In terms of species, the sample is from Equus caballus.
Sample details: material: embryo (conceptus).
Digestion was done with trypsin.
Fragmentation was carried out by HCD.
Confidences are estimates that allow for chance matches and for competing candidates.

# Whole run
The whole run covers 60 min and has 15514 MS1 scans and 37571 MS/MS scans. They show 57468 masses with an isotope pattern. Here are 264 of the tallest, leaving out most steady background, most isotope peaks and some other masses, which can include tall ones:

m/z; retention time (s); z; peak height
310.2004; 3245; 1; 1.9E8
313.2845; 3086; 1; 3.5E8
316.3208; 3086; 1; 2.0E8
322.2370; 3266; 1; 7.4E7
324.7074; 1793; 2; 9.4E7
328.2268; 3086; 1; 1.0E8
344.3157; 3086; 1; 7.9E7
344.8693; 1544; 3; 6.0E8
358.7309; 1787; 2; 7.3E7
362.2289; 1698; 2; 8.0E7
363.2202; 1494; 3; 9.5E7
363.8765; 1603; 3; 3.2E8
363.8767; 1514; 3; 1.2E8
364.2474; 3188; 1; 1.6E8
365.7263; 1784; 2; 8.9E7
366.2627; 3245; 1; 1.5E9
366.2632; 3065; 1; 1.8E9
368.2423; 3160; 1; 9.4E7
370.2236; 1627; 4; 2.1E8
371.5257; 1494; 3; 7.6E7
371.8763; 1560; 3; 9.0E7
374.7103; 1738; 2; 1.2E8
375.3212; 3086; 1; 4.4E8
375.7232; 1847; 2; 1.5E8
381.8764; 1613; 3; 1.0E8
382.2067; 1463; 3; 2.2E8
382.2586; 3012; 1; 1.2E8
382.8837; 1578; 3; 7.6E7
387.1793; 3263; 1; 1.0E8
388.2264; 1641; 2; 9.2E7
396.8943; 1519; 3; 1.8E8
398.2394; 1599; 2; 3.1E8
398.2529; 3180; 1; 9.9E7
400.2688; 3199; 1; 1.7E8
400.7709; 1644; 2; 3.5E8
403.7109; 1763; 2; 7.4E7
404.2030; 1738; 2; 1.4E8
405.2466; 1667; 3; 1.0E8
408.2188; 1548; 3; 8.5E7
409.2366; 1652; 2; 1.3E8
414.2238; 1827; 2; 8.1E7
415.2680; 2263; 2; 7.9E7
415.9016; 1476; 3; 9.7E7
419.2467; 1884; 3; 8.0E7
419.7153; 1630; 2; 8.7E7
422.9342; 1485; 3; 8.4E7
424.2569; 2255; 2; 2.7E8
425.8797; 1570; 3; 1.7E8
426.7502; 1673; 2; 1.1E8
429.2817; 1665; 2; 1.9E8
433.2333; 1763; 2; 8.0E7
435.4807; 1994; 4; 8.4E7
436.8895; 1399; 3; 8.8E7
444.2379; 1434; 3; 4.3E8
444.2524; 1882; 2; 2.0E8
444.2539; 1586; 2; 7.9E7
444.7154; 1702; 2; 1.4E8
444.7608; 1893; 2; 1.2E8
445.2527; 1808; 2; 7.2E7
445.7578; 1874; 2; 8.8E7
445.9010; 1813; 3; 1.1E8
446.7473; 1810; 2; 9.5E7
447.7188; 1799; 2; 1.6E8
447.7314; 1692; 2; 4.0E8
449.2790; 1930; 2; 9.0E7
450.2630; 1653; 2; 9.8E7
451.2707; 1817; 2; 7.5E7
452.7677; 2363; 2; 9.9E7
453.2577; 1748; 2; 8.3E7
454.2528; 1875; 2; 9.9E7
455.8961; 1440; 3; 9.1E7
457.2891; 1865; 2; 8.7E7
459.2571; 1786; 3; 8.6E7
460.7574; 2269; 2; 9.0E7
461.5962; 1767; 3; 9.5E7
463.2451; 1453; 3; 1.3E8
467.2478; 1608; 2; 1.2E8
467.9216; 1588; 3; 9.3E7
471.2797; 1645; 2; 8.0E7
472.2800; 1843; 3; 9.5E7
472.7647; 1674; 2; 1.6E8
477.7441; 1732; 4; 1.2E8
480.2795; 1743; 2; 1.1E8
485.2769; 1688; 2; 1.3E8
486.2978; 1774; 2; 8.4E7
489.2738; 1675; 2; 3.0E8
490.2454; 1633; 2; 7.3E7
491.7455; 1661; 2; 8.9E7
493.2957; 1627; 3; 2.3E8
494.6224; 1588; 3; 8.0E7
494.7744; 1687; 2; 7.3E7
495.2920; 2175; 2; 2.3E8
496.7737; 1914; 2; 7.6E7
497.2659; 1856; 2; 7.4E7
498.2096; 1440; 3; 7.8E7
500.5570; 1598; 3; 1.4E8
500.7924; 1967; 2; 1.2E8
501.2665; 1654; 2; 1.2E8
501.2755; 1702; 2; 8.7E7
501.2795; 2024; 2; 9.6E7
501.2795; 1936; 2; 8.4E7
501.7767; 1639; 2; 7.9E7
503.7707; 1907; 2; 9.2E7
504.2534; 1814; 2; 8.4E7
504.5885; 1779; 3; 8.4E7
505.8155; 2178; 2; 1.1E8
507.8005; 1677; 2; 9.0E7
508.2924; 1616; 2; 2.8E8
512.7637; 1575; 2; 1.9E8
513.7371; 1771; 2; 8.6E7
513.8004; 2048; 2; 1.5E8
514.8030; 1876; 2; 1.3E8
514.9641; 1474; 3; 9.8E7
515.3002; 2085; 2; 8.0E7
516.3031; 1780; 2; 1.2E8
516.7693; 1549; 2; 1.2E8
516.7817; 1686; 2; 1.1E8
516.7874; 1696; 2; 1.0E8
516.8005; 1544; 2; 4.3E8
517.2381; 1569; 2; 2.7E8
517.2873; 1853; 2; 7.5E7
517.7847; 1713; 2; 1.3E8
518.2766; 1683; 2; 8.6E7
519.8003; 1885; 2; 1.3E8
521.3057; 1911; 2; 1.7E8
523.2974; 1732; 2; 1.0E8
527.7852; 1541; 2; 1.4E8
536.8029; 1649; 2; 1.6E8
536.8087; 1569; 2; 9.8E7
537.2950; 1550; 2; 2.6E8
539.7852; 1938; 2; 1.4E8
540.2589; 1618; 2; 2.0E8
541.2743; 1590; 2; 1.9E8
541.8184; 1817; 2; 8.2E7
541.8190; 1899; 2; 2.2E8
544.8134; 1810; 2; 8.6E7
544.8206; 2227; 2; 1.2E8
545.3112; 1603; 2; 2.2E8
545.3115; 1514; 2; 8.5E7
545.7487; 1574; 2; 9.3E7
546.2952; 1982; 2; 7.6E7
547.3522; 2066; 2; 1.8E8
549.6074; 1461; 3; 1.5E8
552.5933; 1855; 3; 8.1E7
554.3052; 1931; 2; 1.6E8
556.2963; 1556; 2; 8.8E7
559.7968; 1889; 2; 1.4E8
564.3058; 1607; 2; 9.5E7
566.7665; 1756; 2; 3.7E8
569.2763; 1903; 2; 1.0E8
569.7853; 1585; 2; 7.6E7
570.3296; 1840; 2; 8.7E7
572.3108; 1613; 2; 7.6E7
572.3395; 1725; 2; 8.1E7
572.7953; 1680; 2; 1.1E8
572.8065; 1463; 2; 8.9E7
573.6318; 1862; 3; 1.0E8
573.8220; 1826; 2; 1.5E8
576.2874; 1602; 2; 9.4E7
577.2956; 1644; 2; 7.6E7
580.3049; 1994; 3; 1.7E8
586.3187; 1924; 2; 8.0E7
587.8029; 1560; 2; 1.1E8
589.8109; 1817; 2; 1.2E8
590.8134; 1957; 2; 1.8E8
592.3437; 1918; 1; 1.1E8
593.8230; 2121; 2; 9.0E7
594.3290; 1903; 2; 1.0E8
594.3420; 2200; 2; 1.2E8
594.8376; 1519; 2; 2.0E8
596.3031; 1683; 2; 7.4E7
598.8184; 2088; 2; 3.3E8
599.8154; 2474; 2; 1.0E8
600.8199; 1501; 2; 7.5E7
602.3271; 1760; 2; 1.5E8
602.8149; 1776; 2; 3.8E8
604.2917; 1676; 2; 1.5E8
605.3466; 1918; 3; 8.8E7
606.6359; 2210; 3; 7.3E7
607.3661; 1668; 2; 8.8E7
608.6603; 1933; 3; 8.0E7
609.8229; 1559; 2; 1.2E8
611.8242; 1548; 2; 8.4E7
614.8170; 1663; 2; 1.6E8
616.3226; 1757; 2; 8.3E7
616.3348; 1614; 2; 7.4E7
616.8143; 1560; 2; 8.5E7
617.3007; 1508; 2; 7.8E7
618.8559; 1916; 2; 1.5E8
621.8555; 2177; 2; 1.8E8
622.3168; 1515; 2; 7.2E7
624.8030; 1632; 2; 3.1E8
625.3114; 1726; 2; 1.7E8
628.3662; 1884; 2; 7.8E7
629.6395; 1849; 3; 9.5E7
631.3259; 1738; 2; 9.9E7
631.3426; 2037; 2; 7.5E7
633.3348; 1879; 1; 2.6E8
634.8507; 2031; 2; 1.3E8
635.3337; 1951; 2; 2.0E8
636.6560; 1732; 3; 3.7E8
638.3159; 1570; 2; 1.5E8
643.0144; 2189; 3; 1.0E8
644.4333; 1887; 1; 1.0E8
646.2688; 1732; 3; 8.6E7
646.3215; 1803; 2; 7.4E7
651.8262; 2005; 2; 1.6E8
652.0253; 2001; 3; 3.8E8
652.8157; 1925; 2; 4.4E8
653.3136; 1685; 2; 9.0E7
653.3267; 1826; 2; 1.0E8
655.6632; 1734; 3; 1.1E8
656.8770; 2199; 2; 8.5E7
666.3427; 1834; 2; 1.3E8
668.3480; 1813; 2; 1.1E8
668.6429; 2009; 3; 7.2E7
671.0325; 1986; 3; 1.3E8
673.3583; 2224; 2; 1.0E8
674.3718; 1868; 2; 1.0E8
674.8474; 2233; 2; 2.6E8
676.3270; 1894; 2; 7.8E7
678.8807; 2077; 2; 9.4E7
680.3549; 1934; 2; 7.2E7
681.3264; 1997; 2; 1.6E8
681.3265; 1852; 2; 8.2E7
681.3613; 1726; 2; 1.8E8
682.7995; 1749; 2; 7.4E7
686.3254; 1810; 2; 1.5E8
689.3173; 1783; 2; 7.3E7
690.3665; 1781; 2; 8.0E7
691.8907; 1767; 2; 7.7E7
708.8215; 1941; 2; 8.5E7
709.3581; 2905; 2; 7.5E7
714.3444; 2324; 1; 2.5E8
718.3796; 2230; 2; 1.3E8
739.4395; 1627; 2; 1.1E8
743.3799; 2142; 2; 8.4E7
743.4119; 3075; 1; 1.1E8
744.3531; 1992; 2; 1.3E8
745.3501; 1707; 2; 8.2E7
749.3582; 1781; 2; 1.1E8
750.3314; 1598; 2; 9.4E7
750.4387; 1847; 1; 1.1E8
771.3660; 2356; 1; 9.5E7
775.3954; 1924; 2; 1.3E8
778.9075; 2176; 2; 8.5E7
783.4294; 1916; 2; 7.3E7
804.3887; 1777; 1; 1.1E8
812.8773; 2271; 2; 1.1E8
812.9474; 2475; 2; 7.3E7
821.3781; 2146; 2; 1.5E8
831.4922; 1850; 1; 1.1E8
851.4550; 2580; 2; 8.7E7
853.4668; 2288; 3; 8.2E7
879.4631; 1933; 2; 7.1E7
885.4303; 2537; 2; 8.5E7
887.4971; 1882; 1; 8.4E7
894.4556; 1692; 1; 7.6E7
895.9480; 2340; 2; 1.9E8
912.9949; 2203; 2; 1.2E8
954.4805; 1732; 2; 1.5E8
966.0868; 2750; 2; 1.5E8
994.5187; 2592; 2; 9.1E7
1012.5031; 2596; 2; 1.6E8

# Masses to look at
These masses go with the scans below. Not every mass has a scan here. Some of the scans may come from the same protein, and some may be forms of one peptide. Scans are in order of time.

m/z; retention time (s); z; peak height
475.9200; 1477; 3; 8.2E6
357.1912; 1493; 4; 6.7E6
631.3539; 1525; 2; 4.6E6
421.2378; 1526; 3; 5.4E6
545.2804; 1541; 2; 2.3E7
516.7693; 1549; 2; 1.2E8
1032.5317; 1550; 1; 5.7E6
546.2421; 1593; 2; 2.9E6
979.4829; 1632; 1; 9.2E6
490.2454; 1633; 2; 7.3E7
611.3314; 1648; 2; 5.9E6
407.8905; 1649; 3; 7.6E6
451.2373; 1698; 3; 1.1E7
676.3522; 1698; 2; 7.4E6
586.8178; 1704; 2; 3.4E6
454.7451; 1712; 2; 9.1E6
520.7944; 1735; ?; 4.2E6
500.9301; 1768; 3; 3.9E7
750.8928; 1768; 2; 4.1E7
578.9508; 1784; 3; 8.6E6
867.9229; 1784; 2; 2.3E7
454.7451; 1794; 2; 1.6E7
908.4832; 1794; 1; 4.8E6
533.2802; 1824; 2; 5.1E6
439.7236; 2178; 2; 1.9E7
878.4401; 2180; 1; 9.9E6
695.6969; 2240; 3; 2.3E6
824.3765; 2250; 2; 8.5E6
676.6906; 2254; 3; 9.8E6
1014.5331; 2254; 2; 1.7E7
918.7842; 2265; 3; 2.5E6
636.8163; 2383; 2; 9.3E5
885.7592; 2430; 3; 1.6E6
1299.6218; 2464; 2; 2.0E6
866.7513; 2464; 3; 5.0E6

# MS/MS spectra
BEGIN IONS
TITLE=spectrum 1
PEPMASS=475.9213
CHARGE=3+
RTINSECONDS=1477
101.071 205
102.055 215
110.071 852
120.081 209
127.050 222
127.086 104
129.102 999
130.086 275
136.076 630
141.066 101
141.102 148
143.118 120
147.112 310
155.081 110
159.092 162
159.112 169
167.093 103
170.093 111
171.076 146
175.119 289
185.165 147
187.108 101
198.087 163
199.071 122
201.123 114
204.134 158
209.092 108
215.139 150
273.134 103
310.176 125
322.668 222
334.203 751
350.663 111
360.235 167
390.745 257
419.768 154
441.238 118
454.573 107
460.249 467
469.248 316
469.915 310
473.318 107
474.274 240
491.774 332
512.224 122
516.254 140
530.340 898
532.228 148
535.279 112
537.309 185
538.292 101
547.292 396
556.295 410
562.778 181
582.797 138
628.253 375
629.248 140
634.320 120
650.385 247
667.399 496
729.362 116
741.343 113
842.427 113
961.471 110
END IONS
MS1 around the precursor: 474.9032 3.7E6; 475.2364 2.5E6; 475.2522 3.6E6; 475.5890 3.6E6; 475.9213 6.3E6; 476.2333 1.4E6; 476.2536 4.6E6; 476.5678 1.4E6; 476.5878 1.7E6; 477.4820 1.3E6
Likeliest peptide: no peptide assigned

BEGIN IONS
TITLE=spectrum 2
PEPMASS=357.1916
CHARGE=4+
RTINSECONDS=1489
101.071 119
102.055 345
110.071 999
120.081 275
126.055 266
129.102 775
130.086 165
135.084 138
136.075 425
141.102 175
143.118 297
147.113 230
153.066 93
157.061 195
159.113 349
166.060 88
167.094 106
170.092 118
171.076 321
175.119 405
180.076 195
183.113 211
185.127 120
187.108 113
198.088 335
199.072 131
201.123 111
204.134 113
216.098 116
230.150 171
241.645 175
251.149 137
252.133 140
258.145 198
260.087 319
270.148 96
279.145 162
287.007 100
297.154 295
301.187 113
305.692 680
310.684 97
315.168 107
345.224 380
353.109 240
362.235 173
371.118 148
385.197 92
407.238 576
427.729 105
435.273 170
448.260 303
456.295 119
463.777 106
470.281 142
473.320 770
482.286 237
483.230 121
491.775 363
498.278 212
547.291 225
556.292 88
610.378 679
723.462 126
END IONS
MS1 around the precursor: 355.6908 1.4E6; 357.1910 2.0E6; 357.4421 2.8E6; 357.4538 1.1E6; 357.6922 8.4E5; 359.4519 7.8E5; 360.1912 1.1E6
Likeliest peptide: QSVESD[+57.0215]IHGLRK - 90%
From: Keratin 18 (KRT18, A0A9L0QY80) (or a close relative)
Explained peaks:
a1	101.071
immonium E	102.055
immonium H	110.071
y1-H2O	129.102
y1-NH3	130.086
y1	147.113
b2-H2O	198.088
b2-NH3	199.072
b2	216.098
b3-H2O	297.154
y5²⁺	305.692
b3	315.168
y6²⁺	362.235
y7²⁺	448.260
y4-NH3	456.295
y4	473.320
y8²⁺	491.775
y9-H2O²⁺	547.291
y9²⁺	556.292
y5	610.378
y6	723.462

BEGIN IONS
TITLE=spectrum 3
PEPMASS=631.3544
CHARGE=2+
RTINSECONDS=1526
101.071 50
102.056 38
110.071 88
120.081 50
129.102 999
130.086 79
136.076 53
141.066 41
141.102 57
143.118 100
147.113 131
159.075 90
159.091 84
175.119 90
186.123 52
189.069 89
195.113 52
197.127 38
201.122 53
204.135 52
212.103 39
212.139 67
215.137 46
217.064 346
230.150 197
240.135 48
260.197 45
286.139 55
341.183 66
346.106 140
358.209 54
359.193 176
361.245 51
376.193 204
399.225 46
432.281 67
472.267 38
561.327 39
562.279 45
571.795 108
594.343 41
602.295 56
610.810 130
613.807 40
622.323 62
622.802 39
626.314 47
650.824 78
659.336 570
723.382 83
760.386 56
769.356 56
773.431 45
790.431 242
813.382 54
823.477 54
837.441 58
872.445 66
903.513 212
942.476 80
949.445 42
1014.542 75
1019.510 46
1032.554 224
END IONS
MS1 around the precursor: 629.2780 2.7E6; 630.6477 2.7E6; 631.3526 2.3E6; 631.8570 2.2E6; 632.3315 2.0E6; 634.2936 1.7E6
Likeliest peptide: TKEIGTAEATLK - 99%
From: Keratin 18 (KRT18, A0A9L0QY80) (or a close relative)
Explained peaks:
immonium E	102.056
y1-H2O	129.102
y1-NH3	130.086
y1	147.113
b2-H2O	212.139
b2	230.150
y2	260.197
b3-H2O	341.183
b3	359.193
y3	361.245
y4	432.281
y5	561.327
y8	790.431
y9	903.513
y10-H2O	1014.542
y10	1032.554

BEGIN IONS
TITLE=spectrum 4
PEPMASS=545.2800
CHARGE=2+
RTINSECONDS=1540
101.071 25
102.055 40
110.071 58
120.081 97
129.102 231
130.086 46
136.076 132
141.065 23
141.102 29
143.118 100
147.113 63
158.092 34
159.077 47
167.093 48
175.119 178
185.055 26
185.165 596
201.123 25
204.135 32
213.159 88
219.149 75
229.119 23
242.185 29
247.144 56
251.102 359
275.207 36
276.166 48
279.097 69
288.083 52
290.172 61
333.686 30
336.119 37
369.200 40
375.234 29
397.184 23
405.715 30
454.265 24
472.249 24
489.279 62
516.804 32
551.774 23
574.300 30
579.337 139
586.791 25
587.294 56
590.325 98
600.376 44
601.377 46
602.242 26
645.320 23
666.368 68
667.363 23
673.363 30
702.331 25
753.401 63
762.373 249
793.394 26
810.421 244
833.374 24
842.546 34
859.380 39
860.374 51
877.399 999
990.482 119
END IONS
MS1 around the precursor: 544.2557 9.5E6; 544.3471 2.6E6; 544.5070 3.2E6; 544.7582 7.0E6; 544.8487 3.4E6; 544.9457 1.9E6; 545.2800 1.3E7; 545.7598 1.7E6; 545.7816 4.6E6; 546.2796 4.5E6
Likeliest peptide: VIDD[+57.0215]TNVTR - 90%
From: Keratin 18 (KRT18, A0A9L0QY80) (or a close relative)
Explained peaks:
y1-NH3	158.092
y1	175.119
a2	185.165
int(VT)	201.123
b2	213.159
int(ID)	229.119
y2	276.166
int(DD[+57.0215])	288.083
y3	375.234
y4-NH3	472.249
y4	489.279
y5	590.325
y6	762.373
y7-NH3	860.374
y7	877.399
y8	990.482

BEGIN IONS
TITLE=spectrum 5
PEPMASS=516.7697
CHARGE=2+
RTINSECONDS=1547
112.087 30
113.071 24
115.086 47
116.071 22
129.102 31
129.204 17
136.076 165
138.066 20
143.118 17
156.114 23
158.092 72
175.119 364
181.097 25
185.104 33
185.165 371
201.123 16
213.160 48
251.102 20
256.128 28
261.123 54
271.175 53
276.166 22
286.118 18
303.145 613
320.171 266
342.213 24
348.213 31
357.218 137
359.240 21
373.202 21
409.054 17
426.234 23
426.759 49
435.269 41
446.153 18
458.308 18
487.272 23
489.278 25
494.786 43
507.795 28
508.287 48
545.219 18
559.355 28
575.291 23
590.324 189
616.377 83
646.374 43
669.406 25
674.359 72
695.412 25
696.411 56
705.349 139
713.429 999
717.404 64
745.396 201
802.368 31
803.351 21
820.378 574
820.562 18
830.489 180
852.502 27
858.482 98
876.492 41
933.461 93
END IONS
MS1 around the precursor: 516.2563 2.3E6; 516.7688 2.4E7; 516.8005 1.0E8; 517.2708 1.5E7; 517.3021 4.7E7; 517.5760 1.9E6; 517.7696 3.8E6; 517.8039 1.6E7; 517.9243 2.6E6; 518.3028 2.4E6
Against scan 4, the neutral mass is about 57.02 Da lighter. Shared peaks include that scan's b2, y1, y2, y4 and y5. Moved by the same mass: that scan's y6 to 705.349, y7 to 820.378, y8 to 933.461.
Likeliest peptide: VIDDTNVTR - 99%
From: Keratin 18 (KRT18, A0A9L0QY80) (or a close relative)
Explained peaks:
immonium R-NH3	112.087
y1-NH3	158.092
y1	175.119
a2	185.165
b2	213.160
y2	276.166
int(DDTN)	446.153
y4	489.278
y5	590.324
y6	705.349
y7-H2O	802.368
y7-NH3	803.351
y7	820.378
y8	933.461

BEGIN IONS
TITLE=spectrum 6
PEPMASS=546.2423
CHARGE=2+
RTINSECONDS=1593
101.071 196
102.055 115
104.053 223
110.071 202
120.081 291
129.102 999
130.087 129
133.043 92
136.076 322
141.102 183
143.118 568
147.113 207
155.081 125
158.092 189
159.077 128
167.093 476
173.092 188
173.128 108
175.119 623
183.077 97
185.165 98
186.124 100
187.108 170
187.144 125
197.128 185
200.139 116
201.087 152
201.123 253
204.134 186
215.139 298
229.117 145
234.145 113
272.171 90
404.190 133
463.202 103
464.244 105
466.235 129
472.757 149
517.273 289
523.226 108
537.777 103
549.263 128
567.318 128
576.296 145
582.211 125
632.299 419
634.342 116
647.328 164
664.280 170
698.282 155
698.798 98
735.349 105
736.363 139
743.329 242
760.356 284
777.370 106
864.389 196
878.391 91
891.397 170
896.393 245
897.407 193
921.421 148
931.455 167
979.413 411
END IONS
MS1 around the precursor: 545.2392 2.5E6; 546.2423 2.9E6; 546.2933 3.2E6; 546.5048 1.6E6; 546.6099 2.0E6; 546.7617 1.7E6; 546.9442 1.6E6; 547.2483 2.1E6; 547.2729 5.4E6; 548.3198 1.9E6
Likeliest peptide: EAMQDLNDR - 99%
From: Keratin 18 (KRT18, A0A9L0QY80) (or a close relative)
Explained peaks:
immonium Q	101.071
a1	102.055
immonium M	104.053
y1-NH3	158.092
a2	173.092
y1	175.119
b2-H2O	183.077
b2	201.087
y3	404.190
y4	517.273
y5	632.299
y6-NH3	743.329
y6	760.356
y7	891.397

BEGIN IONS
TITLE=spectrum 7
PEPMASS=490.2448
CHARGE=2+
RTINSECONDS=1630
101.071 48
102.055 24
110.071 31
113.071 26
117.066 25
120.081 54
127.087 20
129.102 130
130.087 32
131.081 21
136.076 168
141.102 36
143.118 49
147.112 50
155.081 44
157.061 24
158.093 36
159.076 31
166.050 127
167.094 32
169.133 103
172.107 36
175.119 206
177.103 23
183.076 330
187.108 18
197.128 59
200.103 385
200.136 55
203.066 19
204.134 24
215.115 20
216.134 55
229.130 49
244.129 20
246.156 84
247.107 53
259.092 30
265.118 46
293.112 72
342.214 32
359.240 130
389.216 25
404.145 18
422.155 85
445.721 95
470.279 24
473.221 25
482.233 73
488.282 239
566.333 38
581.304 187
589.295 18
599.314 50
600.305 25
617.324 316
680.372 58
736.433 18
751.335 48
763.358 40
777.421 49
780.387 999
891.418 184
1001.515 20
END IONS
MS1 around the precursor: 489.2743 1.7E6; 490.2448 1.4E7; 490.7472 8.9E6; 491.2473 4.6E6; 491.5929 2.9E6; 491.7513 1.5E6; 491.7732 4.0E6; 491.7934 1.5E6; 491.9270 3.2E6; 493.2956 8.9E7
Likeliest peptide: AQYEELAR - 90%; AQYEEIAR - 5%
I/L variants: identical fragment masses.
From: Keratin 18 (KRT18, A0A9L0QY80) (or a close relative)
Explained peaks (best match):
immonium Q	101.071
immonium E	102.055
immonium Y	136.076
y1-NH3	158.093
a2	172.107
y1	175.119
b2-NH3	183.076
b2	200.103
y2-NH3	229.130
y2	246.156
int(EE)	259.092
int(YE-CO)	265.118
int(YE)	293.112
y3-NH3	342.214
y3	359.240
int(YEE-H2O)	404.145
int(YEE)	422.155
y7-H2O²⁺	445.721
y4	488.282
y5-H2O	599.314
y5	617.324
y6-NH3	763.358
y6	780.387
y7-NH3	891.418

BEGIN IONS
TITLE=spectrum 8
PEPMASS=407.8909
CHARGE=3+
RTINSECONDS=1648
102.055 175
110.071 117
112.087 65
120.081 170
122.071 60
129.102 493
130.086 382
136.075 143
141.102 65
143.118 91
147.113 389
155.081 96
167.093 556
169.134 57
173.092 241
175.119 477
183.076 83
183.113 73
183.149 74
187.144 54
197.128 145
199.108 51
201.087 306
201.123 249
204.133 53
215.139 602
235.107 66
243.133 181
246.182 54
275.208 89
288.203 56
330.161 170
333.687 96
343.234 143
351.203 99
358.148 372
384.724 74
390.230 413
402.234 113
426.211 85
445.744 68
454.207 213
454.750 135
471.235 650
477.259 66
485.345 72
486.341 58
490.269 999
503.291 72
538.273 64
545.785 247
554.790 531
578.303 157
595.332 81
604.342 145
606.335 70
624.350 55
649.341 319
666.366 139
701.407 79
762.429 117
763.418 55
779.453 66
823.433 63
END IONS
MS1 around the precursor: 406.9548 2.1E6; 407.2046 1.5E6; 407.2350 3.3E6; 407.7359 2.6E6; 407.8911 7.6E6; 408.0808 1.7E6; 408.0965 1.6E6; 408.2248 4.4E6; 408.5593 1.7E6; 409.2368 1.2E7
Likeliest peptide: LEAEIATYRR - 99%
From: Keratin 18 (KRT18, A0A9L0QY80) (or a close relative)
Explained peaks:
immonium E	102.055
immonium R-NH3	112.087
immonium Y	136.075
int(AT-H2O)	155.081
int(AT)	173.092
y1	175.119
int(EA-H2O)	183.076
int(EA)	201.087
a2	215.139
b2	243.133
y5²⁺	333.687
y6²⁺	390.230
y7-H2O²⁺	445.744
y7²⁺	454.750
y3-NH3	477.259
y8²⁺	490.269
y9-H2O²⁺	545.785
y9²⁺	554.790
y4-NH3	578.303
y4	595.332
y5-NH3	649.341
y5	666.366
y6-NH3	762.429
y6	779.453

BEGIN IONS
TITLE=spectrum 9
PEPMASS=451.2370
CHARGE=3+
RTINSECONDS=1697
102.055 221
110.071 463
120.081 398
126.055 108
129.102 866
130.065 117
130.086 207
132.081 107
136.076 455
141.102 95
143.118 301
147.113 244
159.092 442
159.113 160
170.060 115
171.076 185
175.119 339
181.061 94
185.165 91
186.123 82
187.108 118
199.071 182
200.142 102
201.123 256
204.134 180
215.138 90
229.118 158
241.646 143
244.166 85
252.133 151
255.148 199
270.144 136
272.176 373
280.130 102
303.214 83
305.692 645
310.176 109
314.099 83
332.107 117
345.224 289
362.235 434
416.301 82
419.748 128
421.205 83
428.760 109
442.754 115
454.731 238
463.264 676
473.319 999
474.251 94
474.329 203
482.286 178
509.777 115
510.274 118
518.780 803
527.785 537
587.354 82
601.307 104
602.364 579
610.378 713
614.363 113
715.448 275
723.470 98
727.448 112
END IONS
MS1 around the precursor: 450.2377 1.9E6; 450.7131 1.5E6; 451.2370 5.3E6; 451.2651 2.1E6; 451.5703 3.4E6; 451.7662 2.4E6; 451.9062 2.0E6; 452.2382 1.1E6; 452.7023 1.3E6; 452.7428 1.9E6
Relative to scan 2, the neutral mass is about 74.05 Da lighter. Shared peaks include that scan's y1, y4, y5, y5²⁺ and y6²⁺.
Likeliest peptide: [-17.0265]-QSVESDIHGLRK - 99%
From: Keratin 18 (KRT18, A0A9L0QY80) (or a close relative)
Explained peaks:
immonium E	102.055
immonium H	110.071
y1-H2O	129.102
y1-NH3	130.086
y1	147.113
int(SV-CO)	159.113
a2	171.076
b2-H2O	181.061
int(SV)	187.108
b2	199.071
y3-NH3²⁺	200.142
int(VE-CO)	201.123
int(VE)	229.118
a3	270.144
b3-H2O	280.130
y2	303.214
y5²⁺	305.692
int(ESD-H2O)	314.099
int(ESD)	332.107
y6²⁺	362.235
y3	416.301
y7²⁺	419.748
y8²⁺	463.264
y4	473.319
y9-H2O²⁺	518.780
y9²⁺	527.785
y5	610.378

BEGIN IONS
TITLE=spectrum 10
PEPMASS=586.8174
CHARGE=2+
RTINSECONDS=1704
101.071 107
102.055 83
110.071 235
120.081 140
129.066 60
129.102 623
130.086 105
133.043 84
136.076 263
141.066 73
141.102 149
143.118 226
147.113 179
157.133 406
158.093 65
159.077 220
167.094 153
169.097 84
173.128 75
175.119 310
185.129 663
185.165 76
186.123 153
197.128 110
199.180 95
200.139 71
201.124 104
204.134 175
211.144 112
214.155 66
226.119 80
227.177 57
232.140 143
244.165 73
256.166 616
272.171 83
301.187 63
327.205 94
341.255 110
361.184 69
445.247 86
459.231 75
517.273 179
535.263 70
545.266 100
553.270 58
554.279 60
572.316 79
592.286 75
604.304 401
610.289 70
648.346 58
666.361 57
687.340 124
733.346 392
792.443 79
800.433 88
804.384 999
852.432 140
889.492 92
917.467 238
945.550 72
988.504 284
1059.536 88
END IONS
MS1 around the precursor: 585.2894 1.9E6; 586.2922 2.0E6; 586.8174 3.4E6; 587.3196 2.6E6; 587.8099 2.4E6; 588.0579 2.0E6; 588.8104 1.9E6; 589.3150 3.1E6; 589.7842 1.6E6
Likeliest peptide: LAAIAESGVE[+57.0215]R - 75%
From: Proteasome subunit beta (PSMB6, F6W2I4), if the peptide is right
Explained peaks:
immonium E	102.055
a2	157.133
y1-NH3	158.093
y1	175.119
b2	185.129
b3	256.166
int(AAIA)	327.205
y2	361.184
y4	517.273
y5	604.304
y6	733.346
y7	804.384
y8	917.467
y9	988.504
y10	1059.536

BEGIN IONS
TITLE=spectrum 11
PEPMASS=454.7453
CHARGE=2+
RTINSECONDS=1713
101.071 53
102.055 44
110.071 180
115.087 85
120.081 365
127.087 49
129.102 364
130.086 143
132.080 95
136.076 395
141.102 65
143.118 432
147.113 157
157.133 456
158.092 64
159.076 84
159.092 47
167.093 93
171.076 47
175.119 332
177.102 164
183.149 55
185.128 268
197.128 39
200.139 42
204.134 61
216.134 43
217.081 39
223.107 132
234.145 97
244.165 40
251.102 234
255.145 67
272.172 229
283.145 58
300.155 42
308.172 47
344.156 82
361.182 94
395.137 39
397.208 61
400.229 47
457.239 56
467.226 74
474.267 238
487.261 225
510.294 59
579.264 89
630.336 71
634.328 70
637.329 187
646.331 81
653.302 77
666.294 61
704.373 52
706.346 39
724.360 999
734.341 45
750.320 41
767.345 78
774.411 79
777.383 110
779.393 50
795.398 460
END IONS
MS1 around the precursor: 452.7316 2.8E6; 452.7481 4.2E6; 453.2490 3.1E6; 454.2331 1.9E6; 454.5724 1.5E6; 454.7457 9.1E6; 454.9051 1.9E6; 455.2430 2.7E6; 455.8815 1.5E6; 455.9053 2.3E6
Likeliest peptide: LASYLE[+57.0215]R - 90%
From: Keratin 18 (KRT18, A0A9L0QY80) (or a close relative)
Explained peaks:
immonium Y	136.076
a2	157.133
y1-NH3	158.092
int(AS)	159.076
y1	175.119
b2	185.128
int(SY-CO)	223.107
a3	244.165
int(SY)	251.102
int(LE[+57.0215])	300.155
y2-NH3	344.156
y2	361.182
y3-NH3	457.239
y3	474.267
y4	637.329
y5-H2O	706.346
y5	724.360
y6-H2O	777.383
y6	795.398

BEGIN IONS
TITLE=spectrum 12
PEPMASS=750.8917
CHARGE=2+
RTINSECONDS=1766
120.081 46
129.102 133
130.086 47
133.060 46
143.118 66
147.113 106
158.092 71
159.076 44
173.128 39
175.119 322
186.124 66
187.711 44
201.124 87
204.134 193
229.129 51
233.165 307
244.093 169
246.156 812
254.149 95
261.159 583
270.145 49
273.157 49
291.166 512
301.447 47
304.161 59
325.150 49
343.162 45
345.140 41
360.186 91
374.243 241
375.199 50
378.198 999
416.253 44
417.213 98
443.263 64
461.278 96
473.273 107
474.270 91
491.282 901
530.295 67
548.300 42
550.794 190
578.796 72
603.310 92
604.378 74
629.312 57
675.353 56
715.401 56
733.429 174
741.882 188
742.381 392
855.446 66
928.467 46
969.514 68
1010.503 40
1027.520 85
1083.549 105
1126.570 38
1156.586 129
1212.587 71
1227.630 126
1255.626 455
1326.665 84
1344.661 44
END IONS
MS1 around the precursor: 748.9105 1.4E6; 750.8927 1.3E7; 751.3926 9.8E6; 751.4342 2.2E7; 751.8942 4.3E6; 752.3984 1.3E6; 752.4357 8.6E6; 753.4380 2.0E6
Likeliest peptide: ASLENNLREVEAR - 99%
From: Keratin 18 (KRT18, A0A9L0QY80) (or a close relative)
Explained peaks:
y1-NH3	158.092
b2	159.076
y1	175.119
y2-NH3	229.129
y2	246.156
b3-H2O	254.149
y3	375.199
y4	474.270
y9²⁺	550.794
y5	603.310
p-H2O²⁺	741.882
y8-NH3	969.514
b9	1027.520
y9-NH3	1083.549
y10-NH3	1212.587
a11	1227.630
b11	1255.626
b12	1326.665

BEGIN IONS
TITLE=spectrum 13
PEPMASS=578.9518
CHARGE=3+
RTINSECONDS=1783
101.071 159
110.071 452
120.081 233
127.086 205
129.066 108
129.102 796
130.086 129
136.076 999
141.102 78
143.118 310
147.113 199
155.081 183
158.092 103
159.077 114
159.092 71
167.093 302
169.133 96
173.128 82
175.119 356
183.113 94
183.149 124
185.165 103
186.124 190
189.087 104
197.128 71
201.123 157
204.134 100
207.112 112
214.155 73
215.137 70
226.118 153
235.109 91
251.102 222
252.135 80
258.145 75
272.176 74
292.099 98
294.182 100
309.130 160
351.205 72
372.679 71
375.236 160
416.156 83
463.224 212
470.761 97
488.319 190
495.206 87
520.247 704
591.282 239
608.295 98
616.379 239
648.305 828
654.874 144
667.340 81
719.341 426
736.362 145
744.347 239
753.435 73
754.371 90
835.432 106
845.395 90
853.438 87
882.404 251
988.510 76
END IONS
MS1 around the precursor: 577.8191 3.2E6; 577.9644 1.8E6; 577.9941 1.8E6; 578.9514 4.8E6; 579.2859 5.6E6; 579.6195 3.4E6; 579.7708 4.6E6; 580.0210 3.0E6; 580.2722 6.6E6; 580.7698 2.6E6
Likeliest peptide: GPPVSSAASVYAGAGGSGSR - 99%
From: Keratin 18 (KRT18, A0A9L0QY80) (or a close relative)
Explained peaks:
int(AG-CO)	101.071
a2	127.086
int(AG)	129.066
immonium Y	136.076
b2	155.081
y1-NH3	158.092
int(SA)	159.077
int(PV-CO)	169.133
y1	175.119
int(PV)	197.128
int(YA-CO)	207.112
int(YA)	235.109
b3	252.135
int(ASV)	258.145
int(PPV)	294.182
b4	351.205
y5	463.224
y6	520.247
y7	591.282
y8	648.305
b8	667.340
y9	719.341
b9-H2O	736.362
b9	754.371
b10-H2O	835.432
b10	853.438
y10	882.404

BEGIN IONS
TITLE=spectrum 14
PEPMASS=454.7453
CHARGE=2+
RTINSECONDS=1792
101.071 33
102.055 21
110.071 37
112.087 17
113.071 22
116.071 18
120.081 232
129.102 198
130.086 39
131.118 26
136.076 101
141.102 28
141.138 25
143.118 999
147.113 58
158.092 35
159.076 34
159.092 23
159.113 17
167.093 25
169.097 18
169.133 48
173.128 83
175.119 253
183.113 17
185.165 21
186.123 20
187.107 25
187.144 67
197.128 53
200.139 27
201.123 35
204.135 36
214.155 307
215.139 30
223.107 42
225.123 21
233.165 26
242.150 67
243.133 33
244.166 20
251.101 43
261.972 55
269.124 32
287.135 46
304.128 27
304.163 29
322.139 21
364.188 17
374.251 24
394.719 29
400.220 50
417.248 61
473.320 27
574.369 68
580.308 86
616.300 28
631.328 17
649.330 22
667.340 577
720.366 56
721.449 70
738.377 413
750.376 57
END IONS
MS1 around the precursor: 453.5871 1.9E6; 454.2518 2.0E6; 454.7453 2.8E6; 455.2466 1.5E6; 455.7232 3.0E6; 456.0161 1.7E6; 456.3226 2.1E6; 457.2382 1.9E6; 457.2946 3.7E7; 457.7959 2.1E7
Likeliest peptide: [+57.0215]-LASYLER - 85%
From: Keratin 18 (KRT18, A0A9L0QY80) (or a close relative)
Explained peaks:
immonium E	102.055
immonium R-NH3	112.087
immonium Y	136.076
a1	143.118
y1-NH3	158.092
int(AS)	159.076
y1	175.119
a2	214.155
int(LE-CO)	215.139
int(SY-CO)	223.107
int(LE-H2O)	225.123
b2	242.150
int(LE)	243.133
int(SY)	251.101
y2-NH3	287.135
int(ASY-H2O)	304.128
y2	304.163
int(ASY)	322.139
int(SYL)	364.188
y3-NH3	400.220
y3	417.248
y4	580.308
y5-H2O	649.330
y5	667.340
y6-H2O	720.366
y6	738.377

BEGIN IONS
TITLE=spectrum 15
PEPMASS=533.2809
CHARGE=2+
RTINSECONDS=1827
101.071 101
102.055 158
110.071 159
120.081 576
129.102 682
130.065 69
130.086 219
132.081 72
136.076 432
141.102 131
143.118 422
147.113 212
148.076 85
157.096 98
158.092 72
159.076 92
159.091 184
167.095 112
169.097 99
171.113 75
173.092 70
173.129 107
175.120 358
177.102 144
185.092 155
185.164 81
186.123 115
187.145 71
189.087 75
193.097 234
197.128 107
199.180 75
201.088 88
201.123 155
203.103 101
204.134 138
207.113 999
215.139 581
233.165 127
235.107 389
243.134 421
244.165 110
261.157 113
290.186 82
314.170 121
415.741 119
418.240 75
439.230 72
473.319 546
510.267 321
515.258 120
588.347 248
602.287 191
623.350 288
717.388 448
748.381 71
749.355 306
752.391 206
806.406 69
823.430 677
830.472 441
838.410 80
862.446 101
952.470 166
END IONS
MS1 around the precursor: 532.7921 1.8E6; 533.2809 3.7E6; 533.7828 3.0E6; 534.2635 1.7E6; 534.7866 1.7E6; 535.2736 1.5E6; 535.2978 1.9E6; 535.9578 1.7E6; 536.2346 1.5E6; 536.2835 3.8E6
Against scan 8, this peptide measures about 156.10 Da lighter. Shared peaks include scan 8's b2 and y1. Moved by the same mass: scan 8's y4 to 439.230 (y3 here), y5 to 510.267 (y4 here), y6 to 623.350 (y5 here).
Likeliest peptide: LEAEIATYR - 98%
From: Keratin 18 (KRT18, A0A9L0QY80) (or a close relative)
Explained peaks:
immonium E	102.055
immonium Y	136.076
y1-NH3	158.092
y1	175.120
a2	215.139
b2	243.134
b3	314.170
y3	439.230
y4	510.267
y5	623.350
y6	752.391
y7-NH3	806.406
y7	823.430
y8	952.470

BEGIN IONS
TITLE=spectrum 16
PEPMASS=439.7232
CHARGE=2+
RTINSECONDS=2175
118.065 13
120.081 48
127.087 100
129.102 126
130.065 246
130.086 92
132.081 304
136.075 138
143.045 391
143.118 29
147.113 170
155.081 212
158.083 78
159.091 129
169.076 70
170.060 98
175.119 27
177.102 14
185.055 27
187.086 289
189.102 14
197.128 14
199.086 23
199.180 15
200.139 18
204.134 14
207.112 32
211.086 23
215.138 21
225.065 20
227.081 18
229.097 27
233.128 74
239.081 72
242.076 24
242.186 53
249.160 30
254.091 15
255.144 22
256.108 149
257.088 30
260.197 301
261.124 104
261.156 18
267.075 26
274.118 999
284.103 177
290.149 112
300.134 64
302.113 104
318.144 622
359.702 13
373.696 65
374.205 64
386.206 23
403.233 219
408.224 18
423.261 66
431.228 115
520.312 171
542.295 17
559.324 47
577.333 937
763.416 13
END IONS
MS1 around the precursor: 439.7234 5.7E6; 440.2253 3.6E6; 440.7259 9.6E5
Likeliest peptide: DWGPYLK - 99%
From: Keratin 18 (KRT18, A0A9L0QY80) (or a close relative)
Explained peaks:
int(GP-CO)	127.087
y1-H2O	129.102
y1-NH3	130.086
immonium Y	136.075
y1	147.113
int(GP)	155.081
immonium W	159.091
int(PY-CO)	233.128
y2-H2O	242.186
y2	260.197
int(PY)	261.124
a2	274.118
b2-H2O	284.103
b2	302.113
int(GPY)	318.144
y6-NH3²⁺	373.696
int(PYL)	374.205
y3	423.261
int(GPYL)	431.228
y4	520.312
y5	577.333
y6	763.416

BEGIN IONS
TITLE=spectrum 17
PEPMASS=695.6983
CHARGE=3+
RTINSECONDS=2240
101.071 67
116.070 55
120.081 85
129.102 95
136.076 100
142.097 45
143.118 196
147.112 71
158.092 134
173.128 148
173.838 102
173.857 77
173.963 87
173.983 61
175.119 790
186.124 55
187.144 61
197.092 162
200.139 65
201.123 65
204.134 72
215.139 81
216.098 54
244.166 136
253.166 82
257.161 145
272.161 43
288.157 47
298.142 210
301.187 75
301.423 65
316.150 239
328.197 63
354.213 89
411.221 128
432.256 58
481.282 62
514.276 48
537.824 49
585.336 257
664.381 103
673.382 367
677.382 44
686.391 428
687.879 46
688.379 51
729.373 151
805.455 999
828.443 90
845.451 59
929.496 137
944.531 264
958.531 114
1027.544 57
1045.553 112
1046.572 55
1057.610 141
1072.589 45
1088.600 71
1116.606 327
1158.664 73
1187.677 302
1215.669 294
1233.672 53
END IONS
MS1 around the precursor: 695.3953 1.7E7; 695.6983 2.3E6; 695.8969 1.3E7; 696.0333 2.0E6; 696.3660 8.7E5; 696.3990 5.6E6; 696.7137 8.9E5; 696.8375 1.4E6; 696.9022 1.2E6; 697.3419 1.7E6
Likeliest peptide: SLQNQITNSGLTVE[+57.0215]LDAPK - 20%; SLQNQITNSGLTVELD[+57.0215]APK - 20%
Too few site-determining ions to place the modification firmly.
From: Keratin 18 (KRT18, A0A9L0QY80) (or a close relative), if the peptide is right
Explained peaks (best match):
immonium Q	101.071
y1-H2O	129.102
y1	147.112
a2	173.128
b2	201.123
y2	244.166
y5²⁺	272.161
a3	301.187
y6	729.373
y7	828.443
y8	929.496

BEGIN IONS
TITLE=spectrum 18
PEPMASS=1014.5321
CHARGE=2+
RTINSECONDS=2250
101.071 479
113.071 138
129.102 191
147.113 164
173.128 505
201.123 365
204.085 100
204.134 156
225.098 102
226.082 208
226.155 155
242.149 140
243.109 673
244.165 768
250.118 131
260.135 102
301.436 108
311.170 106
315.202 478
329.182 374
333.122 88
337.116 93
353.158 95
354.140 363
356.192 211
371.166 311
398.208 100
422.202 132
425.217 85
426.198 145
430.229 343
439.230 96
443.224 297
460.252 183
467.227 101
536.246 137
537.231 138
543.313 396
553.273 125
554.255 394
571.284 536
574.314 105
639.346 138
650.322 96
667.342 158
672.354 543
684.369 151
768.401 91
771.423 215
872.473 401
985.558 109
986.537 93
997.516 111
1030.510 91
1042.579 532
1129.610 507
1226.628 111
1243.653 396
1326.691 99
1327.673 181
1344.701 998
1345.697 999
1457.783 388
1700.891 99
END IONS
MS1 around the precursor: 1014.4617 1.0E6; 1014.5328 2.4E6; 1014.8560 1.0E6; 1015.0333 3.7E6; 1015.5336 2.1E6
Likeliest peptide: SLQNQITNSGLTVELDAPK - 99%
From: Keratin 18 (KRT18, A0A9L0QY80) (or a close relative)
Explained peaks:
immonium Q	101.071
y1-H2O	129.102
y1	147.113
a2	173.128
b2	201.123
y2-H2O	226.155
int(LQ)	242.149
int(QN)	243.109
y2	244.165
b3-H2O	311.170
y3	315.202
b3	329.182
int(LQN)	356.192
int(QNQ)	371.166
b4-H2O	425.217
b4-NH3	426.198
y4	430.229
b4	443.224
y5	543.313
b5-H2O	553.273
b5-NH3	554.255
b5	571.284
b6-NH3	667.342
y6	672.354
b6	684.369
y7	771.423
y8	872.473
y9	985.558
y10	1042.579
y11	1129.610
y12-NH3	1226.628
y12	1243.653
y13-H2O	1326.691
y13-NH3	1327.673
y13	1344.701
y13 isotope	1345.697
y14	1457.783

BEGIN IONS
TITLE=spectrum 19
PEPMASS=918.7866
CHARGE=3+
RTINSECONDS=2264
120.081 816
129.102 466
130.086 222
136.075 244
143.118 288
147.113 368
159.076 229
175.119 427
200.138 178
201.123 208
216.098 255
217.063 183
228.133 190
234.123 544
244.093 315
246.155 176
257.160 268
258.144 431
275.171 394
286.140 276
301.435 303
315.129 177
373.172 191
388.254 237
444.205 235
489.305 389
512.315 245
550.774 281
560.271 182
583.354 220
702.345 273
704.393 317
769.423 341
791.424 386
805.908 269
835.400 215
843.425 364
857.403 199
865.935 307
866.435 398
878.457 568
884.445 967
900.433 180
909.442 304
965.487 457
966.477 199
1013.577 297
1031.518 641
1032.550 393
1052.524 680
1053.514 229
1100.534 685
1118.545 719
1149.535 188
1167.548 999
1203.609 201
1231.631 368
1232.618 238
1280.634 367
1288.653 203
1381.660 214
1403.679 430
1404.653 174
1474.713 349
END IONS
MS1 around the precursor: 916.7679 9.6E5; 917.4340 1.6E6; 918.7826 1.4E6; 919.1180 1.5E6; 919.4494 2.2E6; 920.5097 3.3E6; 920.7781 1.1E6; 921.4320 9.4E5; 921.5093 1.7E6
Likeliest peptide: RLLEAGEDFSLGDALDSSSSSQTIQK - 99%
From: Keratin 18 (KRT18, A0A9L0QY80) (or a close relative)
Explained peaks:
immonium F	120.081
y1-H2O	129.102
y1-NH3	130.086
y1	147.113
int(SL)	201.123
int(SQ)	216.098
int(GDA)	244.093
y2-H2O	257.160
y2-NH3	258.144
y2	275.171
int(LGD)	286.140
int(SLGD)	373.172
y3	388.254
y4	489.305
b4	512.315
b10-H2O²⁺	550.774
b5	583.354
b13²⁺	702.345
y6	704.393
b7	769.423
y7	791.424
b8-H2O	866.435
y8	878.457
b8	884.445
y9	965.487
b9	1031.518
y10	1052.524
b10-H2O	1100.534
b10	1118.545
y11-H2O	1149.535
y11	1167.548
b11	1231.631
y12	1280.634
b12	1288.653
b13	1403.679
b14	1474.713

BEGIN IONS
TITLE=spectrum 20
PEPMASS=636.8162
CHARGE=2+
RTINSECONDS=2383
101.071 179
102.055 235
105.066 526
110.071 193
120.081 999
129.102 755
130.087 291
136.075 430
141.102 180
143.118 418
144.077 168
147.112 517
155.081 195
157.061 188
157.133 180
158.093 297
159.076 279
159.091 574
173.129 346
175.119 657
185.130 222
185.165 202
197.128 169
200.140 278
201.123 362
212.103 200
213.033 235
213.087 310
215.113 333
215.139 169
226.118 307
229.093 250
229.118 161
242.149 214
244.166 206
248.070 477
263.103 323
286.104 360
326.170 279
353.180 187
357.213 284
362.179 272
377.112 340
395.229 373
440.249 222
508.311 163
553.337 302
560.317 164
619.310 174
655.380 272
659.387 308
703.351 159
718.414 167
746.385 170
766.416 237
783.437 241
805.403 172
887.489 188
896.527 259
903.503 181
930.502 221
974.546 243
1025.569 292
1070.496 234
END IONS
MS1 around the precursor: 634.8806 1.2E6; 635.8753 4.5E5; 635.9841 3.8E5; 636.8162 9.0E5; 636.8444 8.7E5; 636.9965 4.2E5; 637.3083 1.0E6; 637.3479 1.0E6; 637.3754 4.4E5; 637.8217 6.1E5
Likeliest peptide: SC[+57.0215]EIQFLTFK - 99%
From: Large ribosomal subunit protein mL39 (MRPL39, A0A9L0RZG3)
Explained peaks:
immonium Q	101.071
immonium E	102.055
immonium F	120.081
y1-H2O	129.102
y1-NH3	130.087
y1	147.112
b2	248.070
b3	377.112
y3	395.229
y7-NH3²⁺	440.249
y4	508.311
y5	655.380
y6-NH3	766.416
y6	783.437
y7	896.527
y8	1025.569

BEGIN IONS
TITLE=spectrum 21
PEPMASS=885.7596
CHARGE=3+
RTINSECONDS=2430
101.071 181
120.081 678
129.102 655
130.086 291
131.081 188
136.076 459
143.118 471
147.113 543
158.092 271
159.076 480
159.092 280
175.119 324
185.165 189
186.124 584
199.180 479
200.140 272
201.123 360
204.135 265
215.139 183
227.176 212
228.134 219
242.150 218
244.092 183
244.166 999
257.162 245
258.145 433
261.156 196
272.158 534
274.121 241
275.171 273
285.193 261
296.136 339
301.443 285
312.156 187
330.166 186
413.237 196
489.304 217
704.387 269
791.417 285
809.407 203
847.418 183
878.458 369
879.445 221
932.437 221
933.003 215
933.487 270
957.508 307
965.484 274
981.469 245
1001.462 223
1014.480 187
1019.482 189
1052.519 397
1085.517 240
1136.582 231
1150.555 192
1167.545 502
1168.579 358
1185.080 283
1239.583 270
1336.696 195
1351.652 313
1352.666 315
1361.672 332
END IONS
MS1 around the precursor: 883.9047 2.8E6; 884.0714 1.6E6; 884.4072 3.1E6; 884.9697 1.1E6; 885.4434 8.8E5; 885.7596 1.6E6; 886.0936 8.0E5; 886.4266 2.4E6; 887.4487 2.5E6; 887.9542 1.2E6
Relative to scan 19, the neutral mass is about 99.08 Da lighter. Shared peaks include scan 19's y2, y4, y6, y7, y8, y9, y10 and y11. Shifted by that mass: that scan's b4 to 413.237 (b3 here), b9 to 932.437 (b8 here), b10 to 1019.482 (b9 here).
Likeliest peptide: LLE[+57.0215]AGEDFSLGDALDSSSSSQTIQK - 60%
From: Keratin 18 (KRT18, A0A9L0QY80) (or a close relative), if the peptide is right
Explained peaks:
immonium Q	101.071
immonium F	120.081
y1-H2O	129.102
y1-NH3	130.086
y1	147.113
a2	199.180
b2	227.176
int(GDA)	244.092
y2-H2O	257.162
y2-NH3	258.145
y2	275.171
b3	413.237
y4	489.304
y6	704.387
y7	791.417
y8	878.458
b8	932.437
y9	965.484
b9-H2O	1001.462
b9	1019.482
y10	1052.519
y11	1167.545
y13	1351.652
y13 isotope	1352.666

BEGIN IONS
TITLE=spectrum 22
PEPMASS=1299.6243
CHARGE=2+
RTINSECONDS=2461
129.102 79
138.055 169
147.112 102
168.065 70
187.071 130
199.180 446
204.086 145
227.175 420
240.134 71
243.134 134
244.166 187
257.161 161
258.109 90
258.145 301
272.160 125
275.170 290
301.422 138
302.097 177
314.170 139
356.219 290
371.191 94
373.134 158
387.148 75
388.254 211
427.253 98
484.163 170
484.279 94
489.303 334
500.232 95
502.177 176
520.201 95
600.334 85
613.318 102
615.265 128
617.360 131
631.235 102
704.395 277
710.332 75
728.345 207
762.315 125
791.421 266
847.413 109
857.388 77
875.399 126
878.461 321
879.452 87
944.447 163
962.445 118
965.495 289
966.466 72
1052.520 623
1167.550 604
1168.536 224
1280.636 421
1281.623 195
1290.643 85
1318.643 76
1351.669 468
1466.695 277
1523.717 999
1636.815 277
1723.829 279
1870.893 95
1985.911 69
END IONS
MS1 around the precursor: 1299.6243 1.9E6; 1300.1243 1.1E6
Against scan 19, the neutral mass is about 156.10 Da lighter. Recurring here: that scan's y4, y6, y7, y8, y9, y10, y11 and y12. Shifted by that mass: scan 19's b4 to 356.219 (b3 here), b5 to 427.253 (b4 here), b7 to 613.318 (b6 here), b8 to 728.345 (b7 here), b9 to 875.399 (b8 here).
Likeliest peptide: LLEAGEDFSLGDALDSSSSSQTIQK - 99%
From: Keratin 18 (KRT18, A0A9L0QY80) (or a close relative)
Explained peaks:
y1-H2O	129.102
y1	147.112
int(GE)	187.071
a2	199.180
b2	227.175
int(LE)	243.134
y2-H2O	257.161
int(EAG)	258.109
y2-NH3	258.145
y2	275.170
int(GED)	302.097
int(LEA)	314.170
b3	356.219
int(LEAG)	371.191
int(AGED)	373.134
int(EAGE)	387.148
y3	388.254
b4	427.253
b5	484.279
y4	489.303
y5-NH3	600.334
b6	613.318
y5	617.360
y6	704.395
b7-H2O	710.332
b7	728.345
y7	791.421
a8	847.413
b8-H2O	857.388
b8	875.399
y8	878.461
b9-H2O	944.447
b9	962.445
y9	965.495
y10	1052.520
y11	1167.550
y12	1280.636
y13	1351.669
y14	1466.695
y15	1523.717
y16	1636.815
y17	1723.829
y18	1870.893
y19	1985.911

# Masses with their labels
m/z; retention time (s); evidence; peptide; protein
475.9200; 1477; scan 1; unknown; -
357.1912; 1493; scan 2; QSVESD[+57.0215]IHGLRK; KRT18 (or a close relative)
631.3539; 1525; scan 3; TKEIGTAEATLK; KRT18 (or a close relative)
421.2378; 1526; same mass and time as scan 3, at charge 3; TKEIGTAEATLK; KRT18 (or a close relative)
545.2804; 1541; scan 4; VIDD[+57.0215]TNVTR; KRT18 (or a close relative)
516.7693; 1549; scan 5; VIDDTNVTR; KRT18 (or a close relative)
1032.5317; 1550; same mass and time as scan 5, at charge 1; VIDDTNVTR; KRT18 (or a close relative)
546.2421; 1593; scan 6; EAMQDLNDR; KRT18 (or a close relative)
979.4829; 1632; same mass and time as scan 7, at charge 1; AQYEELAR; KRT18 (or a close relative)
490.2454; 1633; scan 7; AQYEELAR; KRT18 (or a close relative)
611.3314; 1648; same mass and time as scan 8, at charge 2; LEAEIATYRR; KRT18 (or a close relative)
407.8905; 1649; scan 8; LEAEIATYRR; KRT18 (or a close relative)
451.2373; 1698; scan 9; [-17.0265]-QSVESDIHGLRK; KRT18 (or a close relative)
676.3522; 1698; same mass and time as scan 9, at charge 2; [-17.0265]-QSVESDIHGLRK; KRT18 (or a close relative)
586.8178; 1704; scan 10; LAAIAESGVE[+57.0215]R (uncertain); PSMB6, if the peptide is right
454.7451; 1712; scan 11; LASYLE[+57.0215]R; KRT18 (or a close relative)
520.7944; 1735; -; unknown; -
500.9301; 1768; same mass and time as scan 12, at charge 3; ASLENNLREVEAR; KRT18 (or a close relative)
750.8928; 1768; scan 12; ASLENNLREVEAR; KRT18 (or a close relative)
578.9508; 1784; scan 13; GPPVSSAASVYAGAGGSGSR; KRT18 (or a close relative)
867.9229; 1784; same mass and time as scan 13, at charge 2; GPPVSSAASVYAGAGGSGSR; KRT18 (or a close relative)
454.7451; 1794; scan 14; [+57.0215]-LASYLER; KRT18 (or a close relative)
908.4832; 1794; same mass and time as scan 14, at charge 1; [+57.0215]-LASYLER; KRT18 (or a close relative)
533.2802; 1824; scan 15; LEAEIATYR; KRT18 (or a close relative)
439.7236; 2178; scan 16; DWGPYLK; KRT18 (or a close relative)
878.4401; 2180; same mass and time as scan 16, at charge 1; DWGPYLK; KRT18 (or a close relative)
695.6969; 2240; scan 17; SLQNQITNSGLTVE[+57.0215]LDAPK (only a guess); KRT18 (or a close relative), if the peptide is right
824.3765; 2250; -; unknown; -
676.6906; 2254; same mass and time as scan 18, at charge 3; SLQNQITNSGLTVELDAPK; KRT18 (or a close relative)
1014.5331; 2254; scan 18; SLQNQITNSGLTVELDAPK; KRT18 (or a close relative)
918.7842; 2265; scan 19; RLLEAGEDFSLGDALDSSSSSQTIQK; KRT18 (or a close relative)
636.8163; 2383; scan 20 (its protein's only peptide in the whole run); SC[+57.0215]EIQFLTFK; MRPL39 (rests on one peptide)
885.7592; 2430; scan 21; LLE[+57.0215]AGEDFSLGDALDSSSSSQTIQK (uncertain); KRT18 (or a close relative), if the peptide is right
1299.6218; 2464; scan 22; LLEAGEDFSLGDALDSSSSSQTIQK; KRT18 (or a close relative)
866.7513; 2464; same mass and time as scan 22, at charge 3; LLEAGEDFSLGDALDSSSSSQTIQK; KRT18 (or a close relative)

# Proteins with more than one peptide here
- Scans 2, 3, 4, 5, 6, 7, 8, 9, 11, 12, 13, 14, 15, 16, 18, 19 and 22: 14 peptides of Keratin 18 (KRT18, A0A9L0QY80). These scans cover residues 26-45, 90-105, 133-139, 184-204, 231-249, 262-269, 294-305, 326-338 and 381-415 of its 438 residues. Scans 17 and 21 may belong here too.